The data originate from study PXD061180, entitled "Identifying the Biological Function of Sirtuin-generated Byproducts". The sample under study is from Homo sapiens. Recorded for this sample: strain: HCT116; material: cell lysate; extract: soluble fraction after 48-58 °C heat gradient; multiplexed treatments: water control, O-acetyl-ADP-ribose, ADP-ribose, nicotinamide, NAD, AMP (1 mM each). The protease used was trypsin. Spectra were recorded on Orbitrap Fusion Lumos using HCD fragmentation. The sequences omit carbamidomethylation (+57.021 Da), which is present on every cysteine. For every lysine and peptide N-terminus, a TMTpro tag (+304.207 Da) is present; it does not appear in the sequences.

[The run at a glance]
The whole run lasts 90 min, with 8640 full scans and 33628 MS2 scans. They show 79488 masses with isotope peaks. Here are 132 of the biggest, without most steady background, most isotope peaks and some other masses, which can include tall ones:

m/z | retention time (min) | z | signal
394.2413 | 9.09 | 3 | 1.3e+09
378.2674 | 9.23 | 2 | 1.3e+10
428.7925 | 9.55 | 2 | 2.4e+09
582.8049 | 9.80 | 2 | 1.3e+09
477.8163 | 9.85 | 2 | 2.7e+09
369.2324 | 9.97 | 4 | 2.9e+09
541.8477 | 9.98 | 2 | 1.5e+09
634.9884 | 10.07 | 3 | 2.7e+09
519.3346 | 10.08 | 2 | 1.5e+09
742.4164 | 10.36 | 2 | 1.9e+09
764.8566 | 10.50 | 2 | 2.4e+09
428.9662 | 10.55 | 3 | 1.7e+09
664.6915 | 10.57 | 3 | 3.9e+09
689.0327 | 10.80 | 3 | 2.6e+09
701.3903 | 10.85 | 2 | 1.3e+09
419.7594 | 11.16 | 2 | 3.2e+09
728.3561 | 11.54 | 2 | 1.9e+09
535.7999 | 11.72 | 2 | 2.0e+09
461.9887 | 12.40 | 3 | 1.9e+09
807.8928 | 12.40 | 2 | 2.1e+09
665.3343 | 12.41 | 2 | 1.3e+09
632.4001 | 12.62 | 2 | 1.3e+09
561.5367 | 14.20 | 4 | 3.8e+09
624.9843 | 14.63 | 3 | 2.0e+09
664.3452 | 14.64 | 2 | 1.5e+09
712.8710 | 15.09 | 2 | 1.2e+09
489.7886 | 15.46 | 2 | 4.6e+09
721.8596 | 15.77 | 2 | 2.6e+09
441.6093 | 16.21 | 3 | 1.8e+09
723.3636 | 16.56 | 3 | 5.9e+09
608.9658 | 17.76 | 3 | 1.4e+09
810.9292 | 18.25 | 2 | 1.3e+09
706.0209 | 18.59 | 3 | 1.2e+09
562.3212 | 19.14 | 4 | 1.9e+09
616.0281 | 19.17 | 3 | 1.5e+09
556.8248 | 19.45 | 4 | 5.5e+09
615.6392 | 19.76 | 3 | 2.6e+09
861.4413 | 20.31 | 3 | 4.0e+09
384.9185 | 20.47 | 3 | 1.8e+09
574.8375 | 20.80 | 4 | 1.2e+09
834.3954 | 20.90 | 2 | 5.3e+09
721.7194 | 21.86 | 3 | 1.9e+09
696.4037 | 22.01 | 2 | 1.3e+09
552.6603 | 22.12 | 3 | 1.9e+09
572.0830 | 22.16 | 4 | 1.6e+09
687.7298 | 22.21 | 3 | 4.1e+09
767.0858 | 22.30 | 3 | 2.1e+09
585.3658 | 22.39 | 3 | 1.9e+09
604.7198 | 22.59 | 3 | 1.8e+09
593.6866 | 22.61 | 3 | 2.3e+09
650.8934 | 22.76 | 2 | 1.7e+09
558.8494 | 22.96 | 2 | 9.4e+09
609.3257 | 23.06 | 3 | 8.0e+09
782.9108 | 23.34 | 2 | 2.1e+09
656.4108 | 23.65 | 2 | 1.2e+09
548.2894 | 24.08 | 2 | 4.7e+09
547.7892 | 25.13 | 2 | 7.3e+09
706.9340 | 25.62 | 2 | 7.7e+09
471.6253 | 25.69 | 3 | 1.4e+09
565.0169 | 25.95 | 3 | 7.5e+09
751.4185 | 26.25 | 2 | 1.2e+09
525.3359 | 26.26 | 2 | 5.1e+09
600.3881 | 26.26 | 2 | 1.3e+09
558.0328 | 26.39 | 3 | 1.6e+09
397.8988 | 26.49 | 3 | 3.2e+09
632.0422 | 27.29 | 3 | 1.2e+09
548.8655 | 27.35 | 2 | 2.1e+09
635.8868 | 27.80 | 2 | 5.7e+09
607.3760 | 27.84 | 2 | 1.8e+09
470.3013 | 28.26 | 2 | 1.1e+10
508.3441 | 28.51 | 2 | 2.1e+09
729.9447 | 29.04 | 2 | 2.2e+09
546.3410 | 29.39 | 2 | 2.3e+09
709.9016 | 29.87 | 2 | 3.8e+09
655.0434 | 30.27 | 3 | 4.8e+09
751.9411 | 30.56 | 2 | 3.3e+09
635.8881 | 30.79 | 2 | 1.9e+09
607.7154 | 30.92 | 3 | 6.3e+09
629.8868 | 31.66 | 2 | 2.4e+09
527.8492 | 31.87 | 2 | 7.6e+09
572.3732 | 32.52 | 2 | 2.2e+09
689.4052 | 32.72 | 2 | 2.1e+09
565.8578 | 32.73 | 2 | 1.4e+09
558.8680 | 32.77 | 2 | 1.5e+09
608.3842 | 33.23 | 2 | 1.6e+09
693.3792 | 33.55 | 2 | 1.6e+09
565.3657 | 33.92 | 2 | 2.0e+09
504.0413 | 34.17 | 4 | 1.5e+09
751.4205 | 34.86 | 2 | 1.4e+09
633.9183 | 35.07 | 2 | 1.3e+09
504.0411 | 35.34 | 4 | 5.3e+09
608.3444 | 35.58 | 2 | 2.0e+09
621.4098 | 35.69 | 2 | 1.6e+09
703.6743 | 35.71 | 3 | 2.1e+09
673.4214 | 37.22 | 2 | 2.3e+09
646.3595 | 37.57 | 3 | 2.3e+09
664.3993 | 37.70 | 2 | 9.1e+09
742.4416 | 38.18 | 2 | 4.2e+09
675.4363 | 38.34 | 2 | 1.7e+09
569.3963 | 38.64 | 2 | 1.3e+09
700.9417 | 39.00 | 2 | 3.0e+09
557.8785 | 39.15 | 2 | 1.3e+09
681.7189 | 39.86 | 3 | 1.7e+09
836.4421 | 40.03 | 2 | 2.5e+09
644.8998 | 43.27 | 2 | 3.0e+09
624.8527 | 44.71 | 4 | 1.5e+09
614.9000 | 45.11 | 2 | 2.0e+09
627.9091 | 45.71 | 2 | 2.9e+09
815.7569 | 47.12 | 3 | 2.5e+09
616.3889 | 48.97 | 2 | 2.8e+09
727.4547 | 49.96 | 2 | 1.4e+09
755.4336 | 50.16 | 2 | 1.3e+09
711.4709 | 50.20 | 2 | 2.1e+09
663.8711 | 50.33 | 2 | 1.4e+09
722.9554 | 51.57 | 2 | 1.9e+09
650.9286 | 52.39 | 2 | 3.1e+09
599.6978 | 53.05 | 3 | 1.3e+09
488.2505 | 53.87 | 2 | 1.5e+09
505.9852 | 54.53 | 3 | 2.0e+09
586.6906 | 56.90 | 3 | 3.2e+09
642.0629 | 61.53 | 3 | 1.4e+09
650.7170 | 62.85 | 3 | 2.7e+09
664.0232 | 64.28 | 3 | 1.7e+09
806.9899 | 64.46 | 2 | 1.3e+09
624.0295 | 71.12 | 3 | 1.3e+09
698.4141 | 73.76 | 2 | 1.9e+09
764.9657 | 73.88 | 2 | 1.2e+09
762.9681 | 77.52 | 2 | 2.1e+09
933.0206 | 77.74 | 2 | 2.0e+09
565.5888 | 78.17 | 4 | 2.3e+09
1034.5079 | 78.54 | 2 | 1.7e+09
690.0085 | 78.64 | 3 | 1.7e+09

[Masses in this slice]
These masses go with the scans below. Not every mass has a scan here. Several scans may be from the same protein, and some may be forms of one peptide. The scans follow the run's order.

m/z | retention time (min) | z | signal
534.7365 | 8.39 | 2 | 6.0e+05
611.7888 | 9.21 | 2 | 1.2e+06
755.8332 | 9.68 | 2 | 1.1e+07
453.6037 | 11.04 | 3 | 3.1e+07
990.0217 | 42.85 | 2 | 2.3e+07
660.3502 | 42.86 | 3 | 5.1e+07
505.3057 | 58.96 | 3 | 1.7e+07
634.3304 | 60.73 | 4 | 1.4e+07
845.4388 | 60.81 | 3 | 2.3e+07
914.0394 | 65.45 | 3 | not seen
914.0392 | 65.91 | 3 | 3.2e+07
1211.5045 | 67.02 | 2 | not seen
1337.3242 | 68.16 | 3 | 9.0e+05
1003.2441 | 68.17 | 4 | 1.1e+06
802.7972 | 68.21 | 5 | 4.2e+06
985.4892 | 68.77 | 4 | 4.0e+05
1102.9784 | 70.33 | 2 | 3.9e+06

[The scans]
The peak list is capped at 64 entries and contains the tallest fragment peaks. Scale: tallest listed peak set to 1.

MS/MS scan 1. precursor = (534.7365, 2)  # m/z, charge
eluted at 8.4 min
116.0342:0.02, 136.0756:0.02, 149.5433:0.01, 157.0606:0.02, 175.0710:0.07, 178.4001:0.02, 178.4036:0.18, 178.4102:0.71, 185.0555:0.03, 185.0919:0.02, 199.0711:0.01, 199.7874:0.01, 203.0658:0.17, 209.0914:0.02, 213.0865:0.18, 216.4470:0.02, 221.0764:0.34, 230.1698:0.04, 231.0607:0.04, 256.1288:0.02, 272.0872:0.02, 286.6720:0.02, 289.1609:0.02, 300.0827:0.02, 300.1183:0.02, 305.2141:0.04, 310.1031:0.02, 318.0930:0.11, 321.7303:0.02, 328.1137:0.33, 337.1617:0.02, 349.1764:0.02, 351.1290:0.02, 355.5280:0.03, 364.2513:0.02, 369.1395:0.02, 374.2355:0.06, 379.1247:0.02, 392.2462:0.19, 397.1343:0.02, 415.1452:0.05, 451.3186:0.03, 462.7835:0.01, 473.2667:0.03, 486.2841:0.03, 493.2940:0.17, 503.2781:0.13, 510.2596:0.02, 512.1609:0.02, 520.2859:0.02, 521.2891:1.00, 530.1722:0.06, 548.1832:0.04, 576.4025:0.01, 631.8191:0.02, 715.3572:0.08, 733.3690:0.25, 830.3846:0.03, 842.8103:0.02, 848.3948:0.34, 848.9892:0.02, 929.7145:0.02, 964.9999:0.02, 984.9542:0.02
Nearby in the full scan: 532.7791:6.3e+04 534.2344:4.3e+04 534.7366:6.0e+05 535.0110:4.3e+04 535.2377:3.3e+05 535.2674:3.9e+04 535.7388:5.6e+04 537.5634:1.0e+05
Fragment matches:
mz,ion
521.2891,b2
221.0764,y2
848.3948,b5
328.1137,PDD internal
733.3690,b4
392.2462,b1
213.0865,PD internal
493.2940,a2
203.0658,y2-H2O
503.2781,b2-H2O
318.0930,y3-H2O
715.3572,b4-H2O
530.1722,y5-H2O
415.1452,PDDS internal
231.0607,DD internal
305.2141,cleaved tag
548.1832,y5
830.3846,b5-H2O
116.0342,y1-H2O
185.0919,PD-CO internal
364.2513,a1
Possible sequences:
  SEPDDSD, 85%
Protein: Nucleosome assembly protein 1-like 1 (NAP1L1, P55209)

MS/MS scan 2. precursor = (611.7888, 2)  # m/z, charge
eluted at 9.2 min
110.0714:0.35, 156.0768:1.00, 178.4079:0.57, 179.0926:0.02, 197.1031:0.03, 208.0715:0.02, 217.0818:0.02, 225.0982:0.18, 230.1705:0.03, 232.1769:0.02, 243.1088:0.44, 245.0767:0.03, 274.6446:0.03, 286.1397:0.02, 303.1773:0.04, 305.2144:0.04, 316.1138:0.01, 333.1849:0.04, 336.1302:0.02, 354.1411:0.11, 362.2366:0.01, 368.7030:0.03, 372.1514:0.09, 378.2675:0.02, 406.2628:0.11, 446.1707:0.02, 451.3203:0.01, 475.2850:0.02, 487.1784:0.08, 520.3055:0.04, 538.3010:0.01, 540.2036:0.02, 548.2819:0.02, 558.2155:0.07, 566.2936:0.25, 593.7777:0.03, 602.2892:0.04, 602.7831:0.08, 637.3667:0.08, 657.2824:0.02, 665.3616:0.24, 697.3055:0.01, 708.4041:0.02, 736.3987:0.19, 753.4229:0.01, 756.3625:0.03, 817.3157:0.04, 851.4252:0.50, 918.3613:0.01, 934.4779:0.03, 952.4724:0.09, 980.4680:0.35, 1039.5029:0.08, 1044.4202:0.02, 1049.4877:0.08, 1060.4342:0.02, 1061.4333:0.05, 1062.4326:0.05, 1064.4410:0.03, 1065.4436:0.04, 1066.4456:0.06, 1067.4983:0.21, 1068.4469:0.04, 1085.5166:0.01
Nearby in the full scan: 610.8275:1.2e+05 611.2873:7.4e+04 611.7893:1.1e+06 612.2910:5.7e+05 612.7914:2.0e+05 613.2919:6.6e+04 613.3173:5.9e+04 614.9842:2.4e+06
Fragment matches:
mz,ion
156.0768,y1
851.4252,b5
243.1088,y2
110.0714,imm H
980.4680,b6
566.2936,b2
665.3616,b3
1067.4983,b7
736.3987,b4
225.0982,y2-H2O
354.1411,y3-H2O
406.2628,b1
952.4724,a6
372.1514,y3
637.3667,a3
1039.5029,a7
1049.4877,b7-H2O
487.1784,y4
602.7831,prec-H2O^2
558.2155,y5
305.2144,cleaved tag
817.3157,y7
245.0767,DE internal
708.4041,a4
540.2036,y5-H2O
657.2824,y6
286.1397,VAD internal
378.2675,a1
446.1707,CVAD internal
217.0818,ES internal
548.2819,b2-H2O
316.1138,ADE internal
538.3010,a2
Possible sequences:
  TCVADESH, 99%
Protein: Albumin (ALB, P02769, Bos taurus), a common contaminant

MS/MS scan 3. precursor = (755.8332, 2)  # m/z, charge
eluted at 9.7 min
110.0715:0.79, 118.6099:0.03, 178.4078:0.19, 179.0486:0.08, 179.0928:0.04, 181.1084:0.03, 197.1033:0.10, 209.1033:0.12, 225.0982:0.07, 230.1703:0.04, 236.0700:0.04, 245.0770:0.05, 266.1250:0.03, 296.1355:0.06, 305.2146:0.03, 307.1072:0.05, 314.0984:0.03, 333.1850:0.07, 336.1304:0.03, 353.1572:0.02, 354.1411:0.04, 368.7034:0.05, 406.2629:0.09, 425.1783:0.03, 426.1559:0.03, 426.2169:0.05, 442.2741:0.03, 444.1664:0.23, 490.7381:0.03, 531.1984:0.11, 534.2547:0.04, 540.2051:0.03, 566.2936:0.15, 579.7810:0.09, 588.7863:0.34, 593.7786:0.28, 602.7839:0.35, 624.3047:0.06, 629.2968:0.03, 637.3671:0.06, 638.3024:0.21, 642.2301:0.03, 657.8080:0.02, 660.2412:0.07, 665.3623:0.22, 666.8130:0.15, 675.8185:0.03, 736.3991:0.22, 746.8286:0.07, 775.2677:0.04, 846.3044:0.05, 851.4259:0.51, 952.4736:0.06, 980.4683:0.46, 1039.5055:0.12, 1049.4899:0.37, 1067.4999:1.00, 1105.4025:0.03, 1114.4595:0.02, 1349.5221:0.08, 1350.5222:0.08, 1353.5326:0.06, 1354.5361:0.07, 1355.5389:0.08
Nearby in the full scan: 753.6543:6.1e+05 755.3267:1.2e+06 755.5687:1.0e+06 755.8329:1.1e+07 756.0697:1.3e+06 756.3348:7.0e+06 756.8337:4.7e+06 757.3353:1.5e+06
Against scan 2, this peptide measures about 288.09 Da heavier. Recurring here: scan 2's b1, b2, b3, b4, b5, b6 and b7. Moved by the same mass: scan 2's y1 to 444.1664 (y4 here), y2 to 531.1984 (y5 here), y3 to 660.2412 (y6 here), y4 to 775.2677 (y7 here), y5 to 846.3044 (y8 here).
Fragment matches:
mz,ion
1067.4999,b7
110.0715,imm H
851.4259,b5
980.4683,b6
1049.4899,b7-H2O
602.7839,b8^2
593.7786,b8-H2O^2
444.1664,y4
736.3991,b4
665.3623,b3
638.3024,b9^2
566.2936,b2
666.8130,b10^2
209.1033,HA internal
1039.5055,a7
531.1984,y5
197.1033,SH-CO internal
406.2629,b1
179.0486,y1
660.2412,y6
225.0982,SH internal
746.8286,prec-H2O^2
952.4736,a6
296.1355,SHA internal
637.3671,a3
307.1072,y3
846.3044,y8
245.0770,DE internal
775.2677,y7
236.0700,y2
354.1411,ESH internal
425.1783,ESHA internal
181.1084,HA-CO internal
426.1559,y4-H2O
1105.4025,y10
336.1304,ESH-H2O internal
642.2301,y6-H2O
629.2968,b9-H2O^2
305.2146,cleaved tag
266.1250,HAG internal
657.8080,b10-H2O^2
353.1572,SHAG internal
Possible sequences:
  TCVADESHAGC, 99%
Protein: Albumin (ALB, P02769, Bos taurus), a common contaminant

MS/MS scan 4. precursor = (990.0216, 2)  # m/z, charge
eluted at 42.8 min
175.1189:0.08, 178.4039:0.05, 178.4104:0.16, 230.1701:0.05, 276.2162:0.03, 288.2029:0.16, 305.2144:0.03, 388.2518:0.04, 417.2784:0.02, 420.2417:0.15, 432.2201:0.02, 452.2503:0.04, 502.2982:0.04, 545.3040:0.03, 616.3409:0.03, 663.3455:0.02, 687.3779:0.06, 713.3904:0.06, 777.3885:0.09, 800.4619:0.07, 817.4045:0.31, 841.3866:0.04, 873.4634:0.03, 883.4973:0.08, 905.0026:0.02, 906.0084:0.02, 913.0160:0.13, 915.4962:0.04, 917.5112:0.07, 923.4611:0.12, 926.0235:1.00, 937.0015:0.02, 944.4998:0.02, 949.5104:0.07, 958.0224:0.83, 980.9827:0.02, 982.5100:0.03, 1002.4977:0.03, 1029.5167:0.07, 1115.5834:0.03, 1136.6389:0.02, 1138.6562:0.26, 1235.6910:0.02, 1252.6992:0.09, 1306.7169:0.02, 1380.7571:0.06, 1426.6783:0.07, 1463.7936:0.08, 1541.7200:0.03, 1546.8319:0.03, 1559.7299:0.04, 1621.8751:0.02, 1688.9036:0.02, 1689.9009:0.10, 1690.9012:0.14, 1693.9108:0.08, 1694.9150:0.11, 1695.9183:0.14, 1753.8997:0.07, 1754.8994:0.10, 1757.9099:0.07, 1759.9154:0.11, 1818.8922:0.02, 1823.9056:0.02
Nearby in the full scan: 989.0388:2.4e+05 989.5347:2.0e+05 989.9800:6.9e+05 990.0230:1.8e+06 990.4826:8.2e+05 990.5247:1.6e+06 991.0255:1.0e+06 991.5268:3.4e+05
Fragment matches:
mz,ion
958.0224,prec-CH4SO^2
1138.6562,y10
1252.6992,y11
777.3885,b4-CH4SO
1463.7936,y13-CH4SO
175.1189,y1
800.4619,y7
687.3779,y6
1380.7571,y12
841.3866,b4
452.2503,b1
1115.5834,b7-CH4SO
616.3409,y5
305.2144,cleaved tag
545.3040,y4
1002.4977,b6-CH4SO
663.3455,b3-CH4SO
432.2201,y3
Possible sequences:
  M(ox)M(ox)QNPQILAALQER, 90%
Protein: Nucleosome assembly protein 1-like 1 (NAP1L1, P55209)

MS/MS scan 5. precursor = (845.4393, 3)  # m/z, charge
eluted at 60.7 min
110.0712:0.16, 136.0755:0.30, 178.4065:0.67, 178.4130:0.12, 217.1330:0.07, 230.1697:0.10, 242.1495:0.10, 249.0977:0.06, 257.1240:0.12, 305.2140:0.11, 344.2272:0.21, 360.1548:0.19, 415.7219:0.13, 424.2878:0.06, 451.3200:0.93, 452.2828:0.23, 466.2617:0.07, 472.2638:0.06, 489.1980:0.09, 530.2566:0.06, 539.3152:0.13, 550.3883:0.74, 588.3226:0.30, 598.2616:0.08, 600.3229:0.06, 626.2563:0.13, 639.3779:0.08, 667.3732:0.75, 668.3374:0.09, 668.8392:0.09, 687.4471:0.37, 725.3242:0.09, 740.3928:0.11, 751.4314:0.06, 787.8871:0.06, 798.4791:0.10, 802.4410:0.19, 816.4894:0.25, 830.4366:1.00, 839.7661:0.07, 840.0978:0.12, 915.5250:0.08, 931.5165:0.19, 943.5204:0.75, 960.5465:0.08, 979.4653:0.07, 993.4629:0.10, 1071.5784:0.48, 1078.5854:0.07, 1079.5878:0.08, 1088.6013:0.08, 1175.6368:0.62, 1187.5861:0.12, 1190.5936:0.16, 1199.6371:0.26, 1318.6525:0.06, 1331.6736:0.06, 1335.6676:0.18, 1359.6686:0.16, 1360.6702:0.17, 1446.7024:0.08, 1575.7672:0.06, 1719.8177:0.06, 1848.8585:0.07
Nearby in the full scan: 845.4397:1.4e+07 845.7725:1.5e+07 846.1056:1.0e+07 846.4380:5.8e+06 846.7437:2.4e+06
Fragment matches:
mz,ion
830.4366,b4
451.3200,y1
943.5204,b5
667.3732,b3
550.3883,y2
1175.6368,y7
1071.5784,b6
687.4471,y3
136.0755,imm Y
588.3226,y7^2
1199.6371,b7
816.4894,y4
452.2828,b1
344.2272,y3^2
360.1548,PFD internal
802.4410,a4
931.5165,y5
1335.6676,y8
1360.6702,b8 13C
110.0712,imm H
1359.6686,b8
539.3152,b2
626.2563,PFDEH internal
257.1240,QQ internal
840.0978,prec-NH3^3 13C
305.2140,cleaved tag
242.1495,LQ internal
798.4791,y4-H2O
725.3242,PFDEHV internal
668.8392,y8^2 13C
489.1980,PFDE internal
668.3374,y8^2
915.5250,a5
639.3779,a3
1446.7024,y9-NH3
1079.5878,y6 13C
1078.5854,y6
466.2617,y5^2
839.7661,prec-NH3^3
787.8871,y10-NH3^2
1331.6736,a8
1318.6525,y8-NH3
424.2878,a1
Possible sequences:
  FSQYLQQCPFDEHVK, 99%
Protein: Albumin (ALB, P02769, Bos taurus), a common contaminant

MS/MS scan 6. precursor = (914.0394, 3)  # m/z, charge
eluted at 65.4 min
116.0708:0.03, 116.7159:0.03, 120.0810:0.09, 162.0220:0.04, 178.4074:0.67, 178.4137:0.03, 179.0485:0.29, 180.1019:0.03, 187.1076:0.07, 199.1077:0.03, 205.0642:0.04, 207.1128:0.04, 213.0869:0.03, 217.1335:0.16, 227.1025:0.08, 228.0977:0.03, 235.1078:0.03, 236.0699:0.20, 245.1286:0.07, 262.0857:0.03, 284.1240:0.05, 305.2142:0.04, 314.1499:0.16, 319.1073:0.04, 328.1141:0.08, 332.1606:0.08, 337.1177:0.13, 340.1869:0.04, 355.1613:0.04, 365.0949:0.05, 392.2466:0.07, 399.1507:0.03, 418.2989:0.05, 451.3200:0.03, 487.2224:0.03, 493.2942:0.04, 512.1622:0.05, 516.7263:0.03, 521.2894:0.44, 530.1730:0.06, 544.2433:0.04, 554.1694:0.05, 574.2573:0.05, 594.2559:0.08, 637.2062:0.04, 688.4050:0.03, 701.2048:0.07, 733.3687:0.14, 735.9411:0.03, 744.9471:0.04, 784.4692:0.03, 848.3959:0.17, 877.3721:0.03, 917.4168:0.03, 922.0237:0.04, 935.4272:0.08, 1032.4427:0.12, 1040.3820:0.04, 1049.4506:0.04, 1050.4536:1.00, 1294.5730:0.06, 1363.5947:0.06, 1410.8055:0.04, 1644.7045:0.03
Against scan 1, this peptide measures about 1671.64 Da heavier. Shared peaks include that scan's b1, b2, b4 and b5.
Fragment matches:
mz,ion
1050.4536,b7
521.2894,b2
179.0485,y1
236.0699,y2
848.3959,b5
217.1335,PF-CO internal
314.1499,PFS-H2O internal
733.3687,b4
337.1177,y3
1032.4427,b7-H2O
120.0810,imm F
935.4272,b6
328.1141,PDD internal
227.1025,EP internal
332.1606,PFS internal
594.2559,PFSFD internal
701.2048,y6
245.1286,PF internal
392.2466,b1
1294.5730,b9
1363.5947,b10-H2O
530.1730,PDDSD internal
284.1240,GPE internal
365.0949,M(ox)GC internal
554.1694,y5
340.1869,PEI internal
1040.3820,y9
207.1128,FS-CO internal
305.2142,cleaved tag
205.0642,M(ox)G internal
319.1073,y3-H2O
493.2942,a2
637.2062,y6-CH4SO
544.2433,PEIM(ox)G internal
487.2224,PEIM(ox) internal
213.0869,PD internal
917.4168,b6-H2O
199.1077,EP-CO internal
235.1078,FS internal
262.0857,CT internal
399.1507,DGPE internal
Possible sequences:
  SEPDDSDPFSFDGPEIM(ox)GCTGC, 99%
Protein: Nucleosome assembly protein 1-like 1 (NAP1L1, P55209)

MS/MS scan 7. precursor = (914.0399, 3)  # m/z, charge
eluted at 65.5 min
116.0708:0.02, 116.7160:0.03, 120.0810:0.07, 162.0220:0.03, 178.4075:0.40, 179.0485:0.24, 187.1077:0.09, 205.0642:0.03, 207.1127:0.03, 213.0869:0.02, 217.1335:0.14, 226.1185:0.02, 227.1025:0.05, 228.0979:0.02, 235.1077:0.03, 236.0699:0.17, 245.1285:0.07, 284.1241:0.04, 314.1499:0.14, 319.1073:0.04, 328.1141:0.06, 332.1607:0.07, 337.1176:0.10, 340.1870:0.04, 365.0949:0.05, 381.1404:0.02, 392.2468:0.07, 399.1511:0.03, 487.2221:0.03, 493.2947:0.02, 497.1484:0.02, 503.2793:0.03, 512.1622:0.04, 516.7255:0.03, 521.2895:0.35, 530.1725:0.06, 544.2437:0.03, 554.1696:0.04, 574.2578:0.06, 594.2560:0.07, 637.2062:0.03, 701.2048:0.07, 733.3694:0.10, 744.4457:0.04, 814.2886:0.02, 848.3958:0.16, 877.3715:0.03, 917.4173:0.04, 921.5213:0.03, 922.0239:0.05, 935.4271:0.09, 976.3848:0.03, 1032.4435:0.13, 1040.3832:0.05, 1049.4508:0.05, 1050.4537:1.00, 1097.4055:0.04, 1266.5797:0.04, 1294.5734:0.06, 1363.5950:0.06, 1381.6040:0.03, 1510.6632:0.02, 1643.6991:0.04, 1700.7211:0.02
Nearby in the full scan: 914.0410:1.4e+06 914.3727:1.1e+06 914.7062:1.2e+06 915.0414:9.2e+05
The same precursor as scan 6 and at about the same time. Shared peaks include scan 6's b7, b9, y1, y2, y3, y5, y6 and y9.
Fragment matches:
mz,ion
1050.4537,b7
521.2895,b2
179.0485,y1
236.0699,y2
848.3958,b5
314.1499,PFS-H2O internal
217.1335,PF-CO internal
1032.4435,b7-H2O
733.3694,b4
337.1176,y3
935.4271,b6
120.0810,imm F
332.1607,PFS internal
701.2048,y6
594.2560,PFSFD internal
392.2468,b1
245.1285,PF internal
1294.5734,b9
530.1725,PDDSD internal
1363.5950,b10-H2O
328.1141,PDD internal
227.1025,EP internal
365.0949,M(ox)GC internal
1040.3832,y9
284.1241,GPE internal
1097.4055,y10
319.1073,y3-H2O
1643.6991,b12
917.4173,b6-H2O
554.1696,y5
340.1870,PEI internal
1266.5797,a9
207.1127,FS-CO internal
976.3848,y9-CH4SO
1381.6040,b10
544.2437,PEIM(ox)G internal
487.2221,PEIM(ox) internal
205.0642,M(ox)G internal
503.2793,b2-H2O
637.2062,y6-CH4SO
235.1077,FS internal
399.1511,DGPE internal
814.2886,y7
493.2947,a2
1700.7211,b13
213.0869,PD internal
497.1484,y4
1510.6632,b11-H2O
Possible sequences:
  SEPDDSDPFSFDGPEIM(ox)GCTGC, 99%
Protein: Nucleosome assembly protein 1-like 1 (NAP1L1, P55209)

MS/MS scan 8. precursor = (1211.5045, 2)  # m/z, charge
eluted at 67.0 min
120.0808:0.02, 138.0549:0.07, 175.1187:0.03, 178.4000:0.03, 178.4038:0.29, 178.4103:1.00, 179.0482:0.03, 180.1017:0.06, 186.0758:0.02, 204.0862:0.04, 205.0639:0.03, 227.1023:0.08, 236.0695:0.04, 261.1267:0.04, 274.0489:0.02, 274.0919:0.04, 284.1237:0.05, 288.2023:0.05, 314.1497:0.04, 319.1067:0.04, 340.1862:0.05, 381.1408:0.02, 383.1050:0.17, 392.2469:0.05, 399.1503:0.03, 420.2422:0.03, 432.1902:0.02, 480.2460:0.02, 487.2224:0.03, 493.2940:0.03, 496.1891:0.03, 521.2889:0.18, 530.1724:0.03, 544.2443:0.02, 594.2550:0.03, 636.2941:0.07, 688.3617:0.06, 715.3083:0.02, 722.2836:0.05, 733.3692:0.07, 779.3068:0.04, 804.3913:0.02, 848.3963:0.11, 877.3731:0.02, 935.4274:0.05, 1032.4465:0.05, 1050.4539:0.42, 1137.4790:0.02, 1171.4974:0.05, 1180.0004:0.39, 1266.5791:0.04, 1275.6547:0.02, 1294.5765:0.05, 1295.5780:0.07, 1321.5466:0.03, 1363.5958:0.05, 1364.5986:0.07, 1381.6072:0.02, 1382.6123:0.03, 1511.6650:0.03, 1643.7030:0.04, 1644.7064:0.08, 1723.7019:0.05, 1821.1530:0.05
Compared with scan 6, this peptide measures about 318.10 Da lighter. The peaks in common include that scan's b2, b4, b5, b6, b7, b9, y1 and y2. Moved by the same mass: scan 6's y6 to 383.1050 (y3 here), y9 to 722.2836 (y6 here).
Fragment matches:
mz,ion
1050.4539,b7
521.2889,b2
383.1050,y3
848.3963,b5
1295.5780,b9 13C
733.3692,b4
1364.5986,b10-H2O 13C
392.2469,b1
1294.5765,b9
1363.5958,b10-H2O
284.1237,GPE internal
935.4274,b6
1032.4465,b7-H2O
722.2836,y6
340.1862,PEI internal
319.1067,y3-CH4SO
779.3068,y7
236.0695,y2
1643.7030,b12
1266.5791,a9
1382.6123,b10 13C
179.0482,y1
493.2940,a2
496.1891,y4
594.2550,PFSFD internal
530.1724,PDDSD internal
487.2224,PEIM(ox) internal
399.1503,DGPE internal
120.0808,imm F
1381.6072,b10
432.1902,y4-CH4SO
544.2443,PEIM(ox)G internal
715.3083,y7-CH4SO
Possible sequences:
  SEPDDSDPFSFDGPEIM(ox)GC, 99%
Protein: Nucleosome assembly protein 1-like 1 (NAP1L1, P55209)

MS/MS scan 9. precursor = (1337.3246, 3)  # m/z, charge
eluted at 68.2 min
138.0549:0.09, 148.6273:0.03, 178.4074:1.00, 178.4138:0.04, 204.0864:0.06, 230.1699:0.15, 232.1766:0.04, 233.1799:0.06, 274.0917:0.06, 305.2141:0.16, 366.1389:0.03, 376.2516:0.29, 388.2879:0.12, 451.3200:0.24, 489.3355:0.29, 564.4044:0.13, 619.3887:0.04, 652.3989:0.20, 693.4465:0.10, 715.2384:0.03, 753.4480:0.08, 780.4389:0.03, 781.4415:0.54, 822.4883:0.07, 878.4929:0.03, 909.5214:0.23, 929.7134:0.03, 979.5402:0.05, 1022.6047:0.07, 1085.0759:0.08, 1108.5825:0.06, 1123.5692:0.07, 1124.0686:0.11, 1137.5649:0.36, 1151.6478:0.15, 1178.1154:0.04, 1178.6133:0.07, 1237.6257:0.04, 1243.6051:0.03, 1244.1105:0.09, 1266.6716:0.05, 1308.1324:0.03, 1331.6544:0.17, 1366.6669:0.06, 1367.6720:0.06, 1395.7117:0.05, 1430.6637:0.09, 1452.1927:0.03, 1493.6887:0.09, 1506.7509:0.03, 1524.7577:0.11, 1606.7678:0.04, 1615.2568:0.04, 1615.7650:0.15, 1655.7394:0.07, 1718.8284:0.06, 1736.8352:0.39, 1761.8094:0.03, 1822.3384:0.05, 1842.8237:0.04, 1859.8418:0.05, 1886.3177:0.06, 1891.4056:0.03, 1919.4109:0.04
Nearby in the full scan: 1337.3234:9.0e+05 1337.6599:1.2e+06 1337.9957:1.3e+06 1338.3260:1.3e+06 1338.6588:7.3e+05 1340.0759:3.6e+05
Fragment matches:
mz,ion
781.4415,b4
1736.8352,y12
1137.5649,b13^2
489.3355,b2
376.2516,b1
451.3200,y1
909.5214,y5
652.3989,b3
1331.6544,prec-NH3^3
305.2141,cleaved tag
1615.7650,y21^2 13C
1151.6478,y7
564.4044,y2
1524.7577,y10
693.4465,y3
1244.1105,b15^2 13C
1085.0759,y13^2
753.4480,a4
1022.6047,y6
1178.6133,y14^2 13C
822.4883,y4
1655.7394,b11
1108.5825,b7
1367.6720,b9 13C
1366.6669,b9
1718.8284,y12-H2O
1266.6716,y8
1395.7117,y9
979.5402,b6
1615.2568,y21^2
1178.1154,y14^2
1237.6257,b8
619.3887,WK internal
715.2384,PDEEDE internal
1506.7509,y10-H2O
1243.6051,b15^2
1308.1324,b16^2
878.4929,b5
Possible sequences:
  AIYEPTEEECEWKPDEEDEISEELK, 99%
Protein: Nucleosome assembly protein 1-like 1 (NAP1L1, P55209)

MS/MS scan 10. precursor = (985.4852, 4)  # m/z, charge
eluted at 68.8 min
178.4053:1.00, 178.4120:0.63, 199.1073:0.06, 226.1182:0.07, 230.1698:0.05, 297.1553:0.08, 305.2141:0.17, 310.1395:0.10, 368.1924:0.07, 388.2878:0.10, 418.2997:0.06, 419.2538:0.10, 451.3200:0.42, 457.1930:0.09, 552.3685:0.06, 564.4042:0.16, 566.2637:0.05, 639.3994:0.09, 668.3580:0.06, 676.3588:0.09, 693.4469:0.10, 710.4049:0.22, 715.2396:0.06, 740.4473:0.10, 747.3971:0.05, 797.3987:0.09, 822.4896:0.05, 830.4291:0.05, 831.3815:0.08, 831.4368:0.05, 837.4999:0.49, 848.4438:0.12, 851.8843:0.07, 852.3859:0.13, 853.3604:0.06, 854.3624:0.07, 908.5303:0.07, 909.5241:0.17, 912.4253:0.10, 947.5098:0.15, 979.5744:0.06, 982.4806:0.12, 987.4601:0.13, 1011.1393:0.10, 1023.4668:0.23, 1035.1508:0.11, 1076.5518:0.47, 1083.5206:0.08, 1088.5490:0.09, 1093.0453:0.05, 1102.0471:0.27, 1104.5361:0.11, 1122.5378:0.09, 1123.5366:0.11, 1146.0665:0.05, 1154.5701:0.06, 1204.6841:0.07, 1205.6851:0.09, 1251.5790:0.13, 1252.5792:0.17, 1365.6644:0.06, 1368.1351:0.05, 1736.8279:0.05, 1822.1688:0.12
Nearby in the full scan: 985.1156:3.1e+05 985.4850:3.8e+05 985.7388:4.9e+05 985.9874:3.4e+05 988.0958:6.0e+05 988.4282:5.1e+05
Relative to scan 9, the neutral mass is about 71.04 Da lighter. Recurring here: that scan's y1, y2, y3, y4, y5 and y12. Moved by the same mass, divided by the ion's charge: that scan's b2 to 418.2997 (b1 here), b4 to 710.4049 (b3 here), b13^2 to 1102.0471 (b12^2 here).
Fragment matches:
mz,ion
1076.5518,y13-NH3^2
451.3200,y1
1102.0471,b12^2
710.4049,b3
305.2141,cleaved tag
909.5241,y5
564.4042,y2
693.4469,y3
1011.1393,y19^3
457.1930,EPTE internal
418.2997,b1
715.2396,PDEEDE internal
1736.8279,y12
1093.0453,b12-H2O^2
822.4896,y4
Possible sequences:
  IYEPTEEECEWKPDEEDEISEELK, 90%
Protein: Nucleosome assembly protein 1-like 1 (NAP1L1, P55209)

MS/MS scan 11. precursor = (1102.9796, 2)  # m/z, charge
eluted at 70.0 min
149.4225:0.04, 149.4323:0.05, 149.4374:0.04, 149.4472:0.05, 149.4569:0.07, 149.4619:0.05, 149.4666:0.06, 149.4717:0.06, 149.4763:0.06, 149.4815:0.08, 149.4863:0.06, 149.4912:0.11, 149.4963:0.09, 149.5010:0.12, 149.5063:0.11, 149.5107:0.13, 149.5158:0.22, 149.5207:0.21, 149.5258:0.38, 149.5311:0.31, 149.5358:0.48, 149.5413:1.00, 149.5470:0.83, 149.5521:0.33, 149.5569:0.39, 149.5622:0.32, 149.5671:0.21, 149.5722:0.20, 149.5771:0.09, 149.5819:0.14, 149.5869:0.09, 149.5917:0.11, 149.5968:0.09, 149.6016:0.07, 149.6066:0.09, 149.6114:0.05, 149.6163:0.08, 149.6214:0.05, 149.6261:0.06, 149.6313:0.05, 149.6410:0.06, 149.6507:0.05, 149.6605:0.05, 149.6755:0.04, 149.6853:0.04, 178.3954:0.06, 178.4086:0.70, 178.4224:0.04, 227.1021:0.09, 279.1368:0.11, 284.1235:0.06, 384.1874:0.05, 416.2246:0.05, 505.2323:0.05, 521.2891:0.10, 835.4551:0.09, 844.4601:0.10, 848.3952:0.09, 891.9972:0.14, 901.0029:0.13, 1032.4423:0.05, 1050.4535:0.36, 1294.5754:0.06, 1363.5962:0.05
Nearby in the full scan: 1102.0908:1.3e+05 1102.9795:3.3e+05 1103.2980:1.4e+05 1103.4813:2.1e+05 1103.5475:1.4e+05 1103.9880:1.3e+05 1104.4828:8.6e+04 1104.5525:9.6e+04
Relative to scan 8, this peptide measures about 217.05 Da lighter. Recurring here: that scan's b2, b5, b7 and b9. Shifted by that mass: that scan's y4 to 279.1368 (y2 here), y6 to 505.2323 (y4 here).
Fragment matches:
mz,ion
1050.4535,b7
279.1368,y2
521.2891,b2
848.3952,b5
1294.5754,b9
1363.5962,b10-H2O
505.2323,y4
1032.4423,b7-H2O
Possible sequences:
  SEPDDSDPFSFDGPEIM(ox), 80%
Protein: Nucleosome assembly protein 1-like 1 (NAP1L1, P55209), if the peptide is right

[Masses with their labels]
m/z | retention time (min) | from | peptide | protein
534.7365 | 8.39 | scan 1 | SEPDDSD | NAP1L1
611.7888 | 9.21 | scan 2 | TCVADESH | ALB of Bos taurus, a contaminant
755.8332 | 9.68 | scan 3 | TCVADESHAGC | ALB of Bos taurus, a contaminant
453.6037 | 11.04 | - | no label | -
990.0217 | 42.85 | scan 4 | M(ox)M(ox)QNPQILAALQER | NAP1L1
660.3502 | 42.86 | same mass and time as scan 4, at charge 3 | M(ox)M(ox)QNPQILAALQER | NAP1L1
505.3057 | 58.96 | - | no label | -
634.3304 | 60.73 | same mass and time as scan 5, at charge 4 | FSQYLQQCPFDEHVK | ALB of Bos taurus, a contaminant
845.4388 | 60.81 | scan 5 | FSQYLQQCPFDEHVK | ALB of Bos taurus, a contaminant
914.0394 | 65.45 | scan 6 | SEPDDSDPFSFDGPEIM(ox)GCTGC | NAP1L1
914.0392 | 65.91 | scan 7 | SEPDDSDPFSFDGPEIM(ox)GCTGC | NAP1L1
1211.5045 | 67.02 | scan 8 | SEPDDSDPFSFDGPEIM(ox)GC | NAP1L1
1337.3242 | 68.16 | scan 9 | AIYEPTEEECEWKPDEEDEISEELK | NAP1L1
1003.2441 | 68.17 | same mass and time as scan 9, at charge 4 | AIYEPTEEECEWKPDEEDEISEELK | NAP1L1
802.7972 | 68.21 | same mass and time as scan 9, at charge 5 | AIYEPTEEECEWKPDEEDEISEELK | NAP1L1
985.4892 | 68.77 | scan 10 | IYEPTEEECEWKPDEEDEISEELK | NAP1L1
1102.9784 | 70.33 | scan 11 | SEPDDSDPFSFDGPEIM(ox) (uncertain) | NAP1L1, if the peptide is right

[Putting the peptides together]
- Scans 1, 4, 6, 7, 8, 9 and 10: 6 peptides of Nucleosome assembly protein 1-like 1 (NAP1L1, P55209). These scans cover residues 42-55, 123-147 and 237-258 of its 391 residues. Scan 11 may belong here too.
- Scans 2, 3 and 5: 3 peptides of Albumin (ALB, P02769, Bos taurus), a common contaminant. These scans cover residues 51-65 and 76-86 of its 607 residues.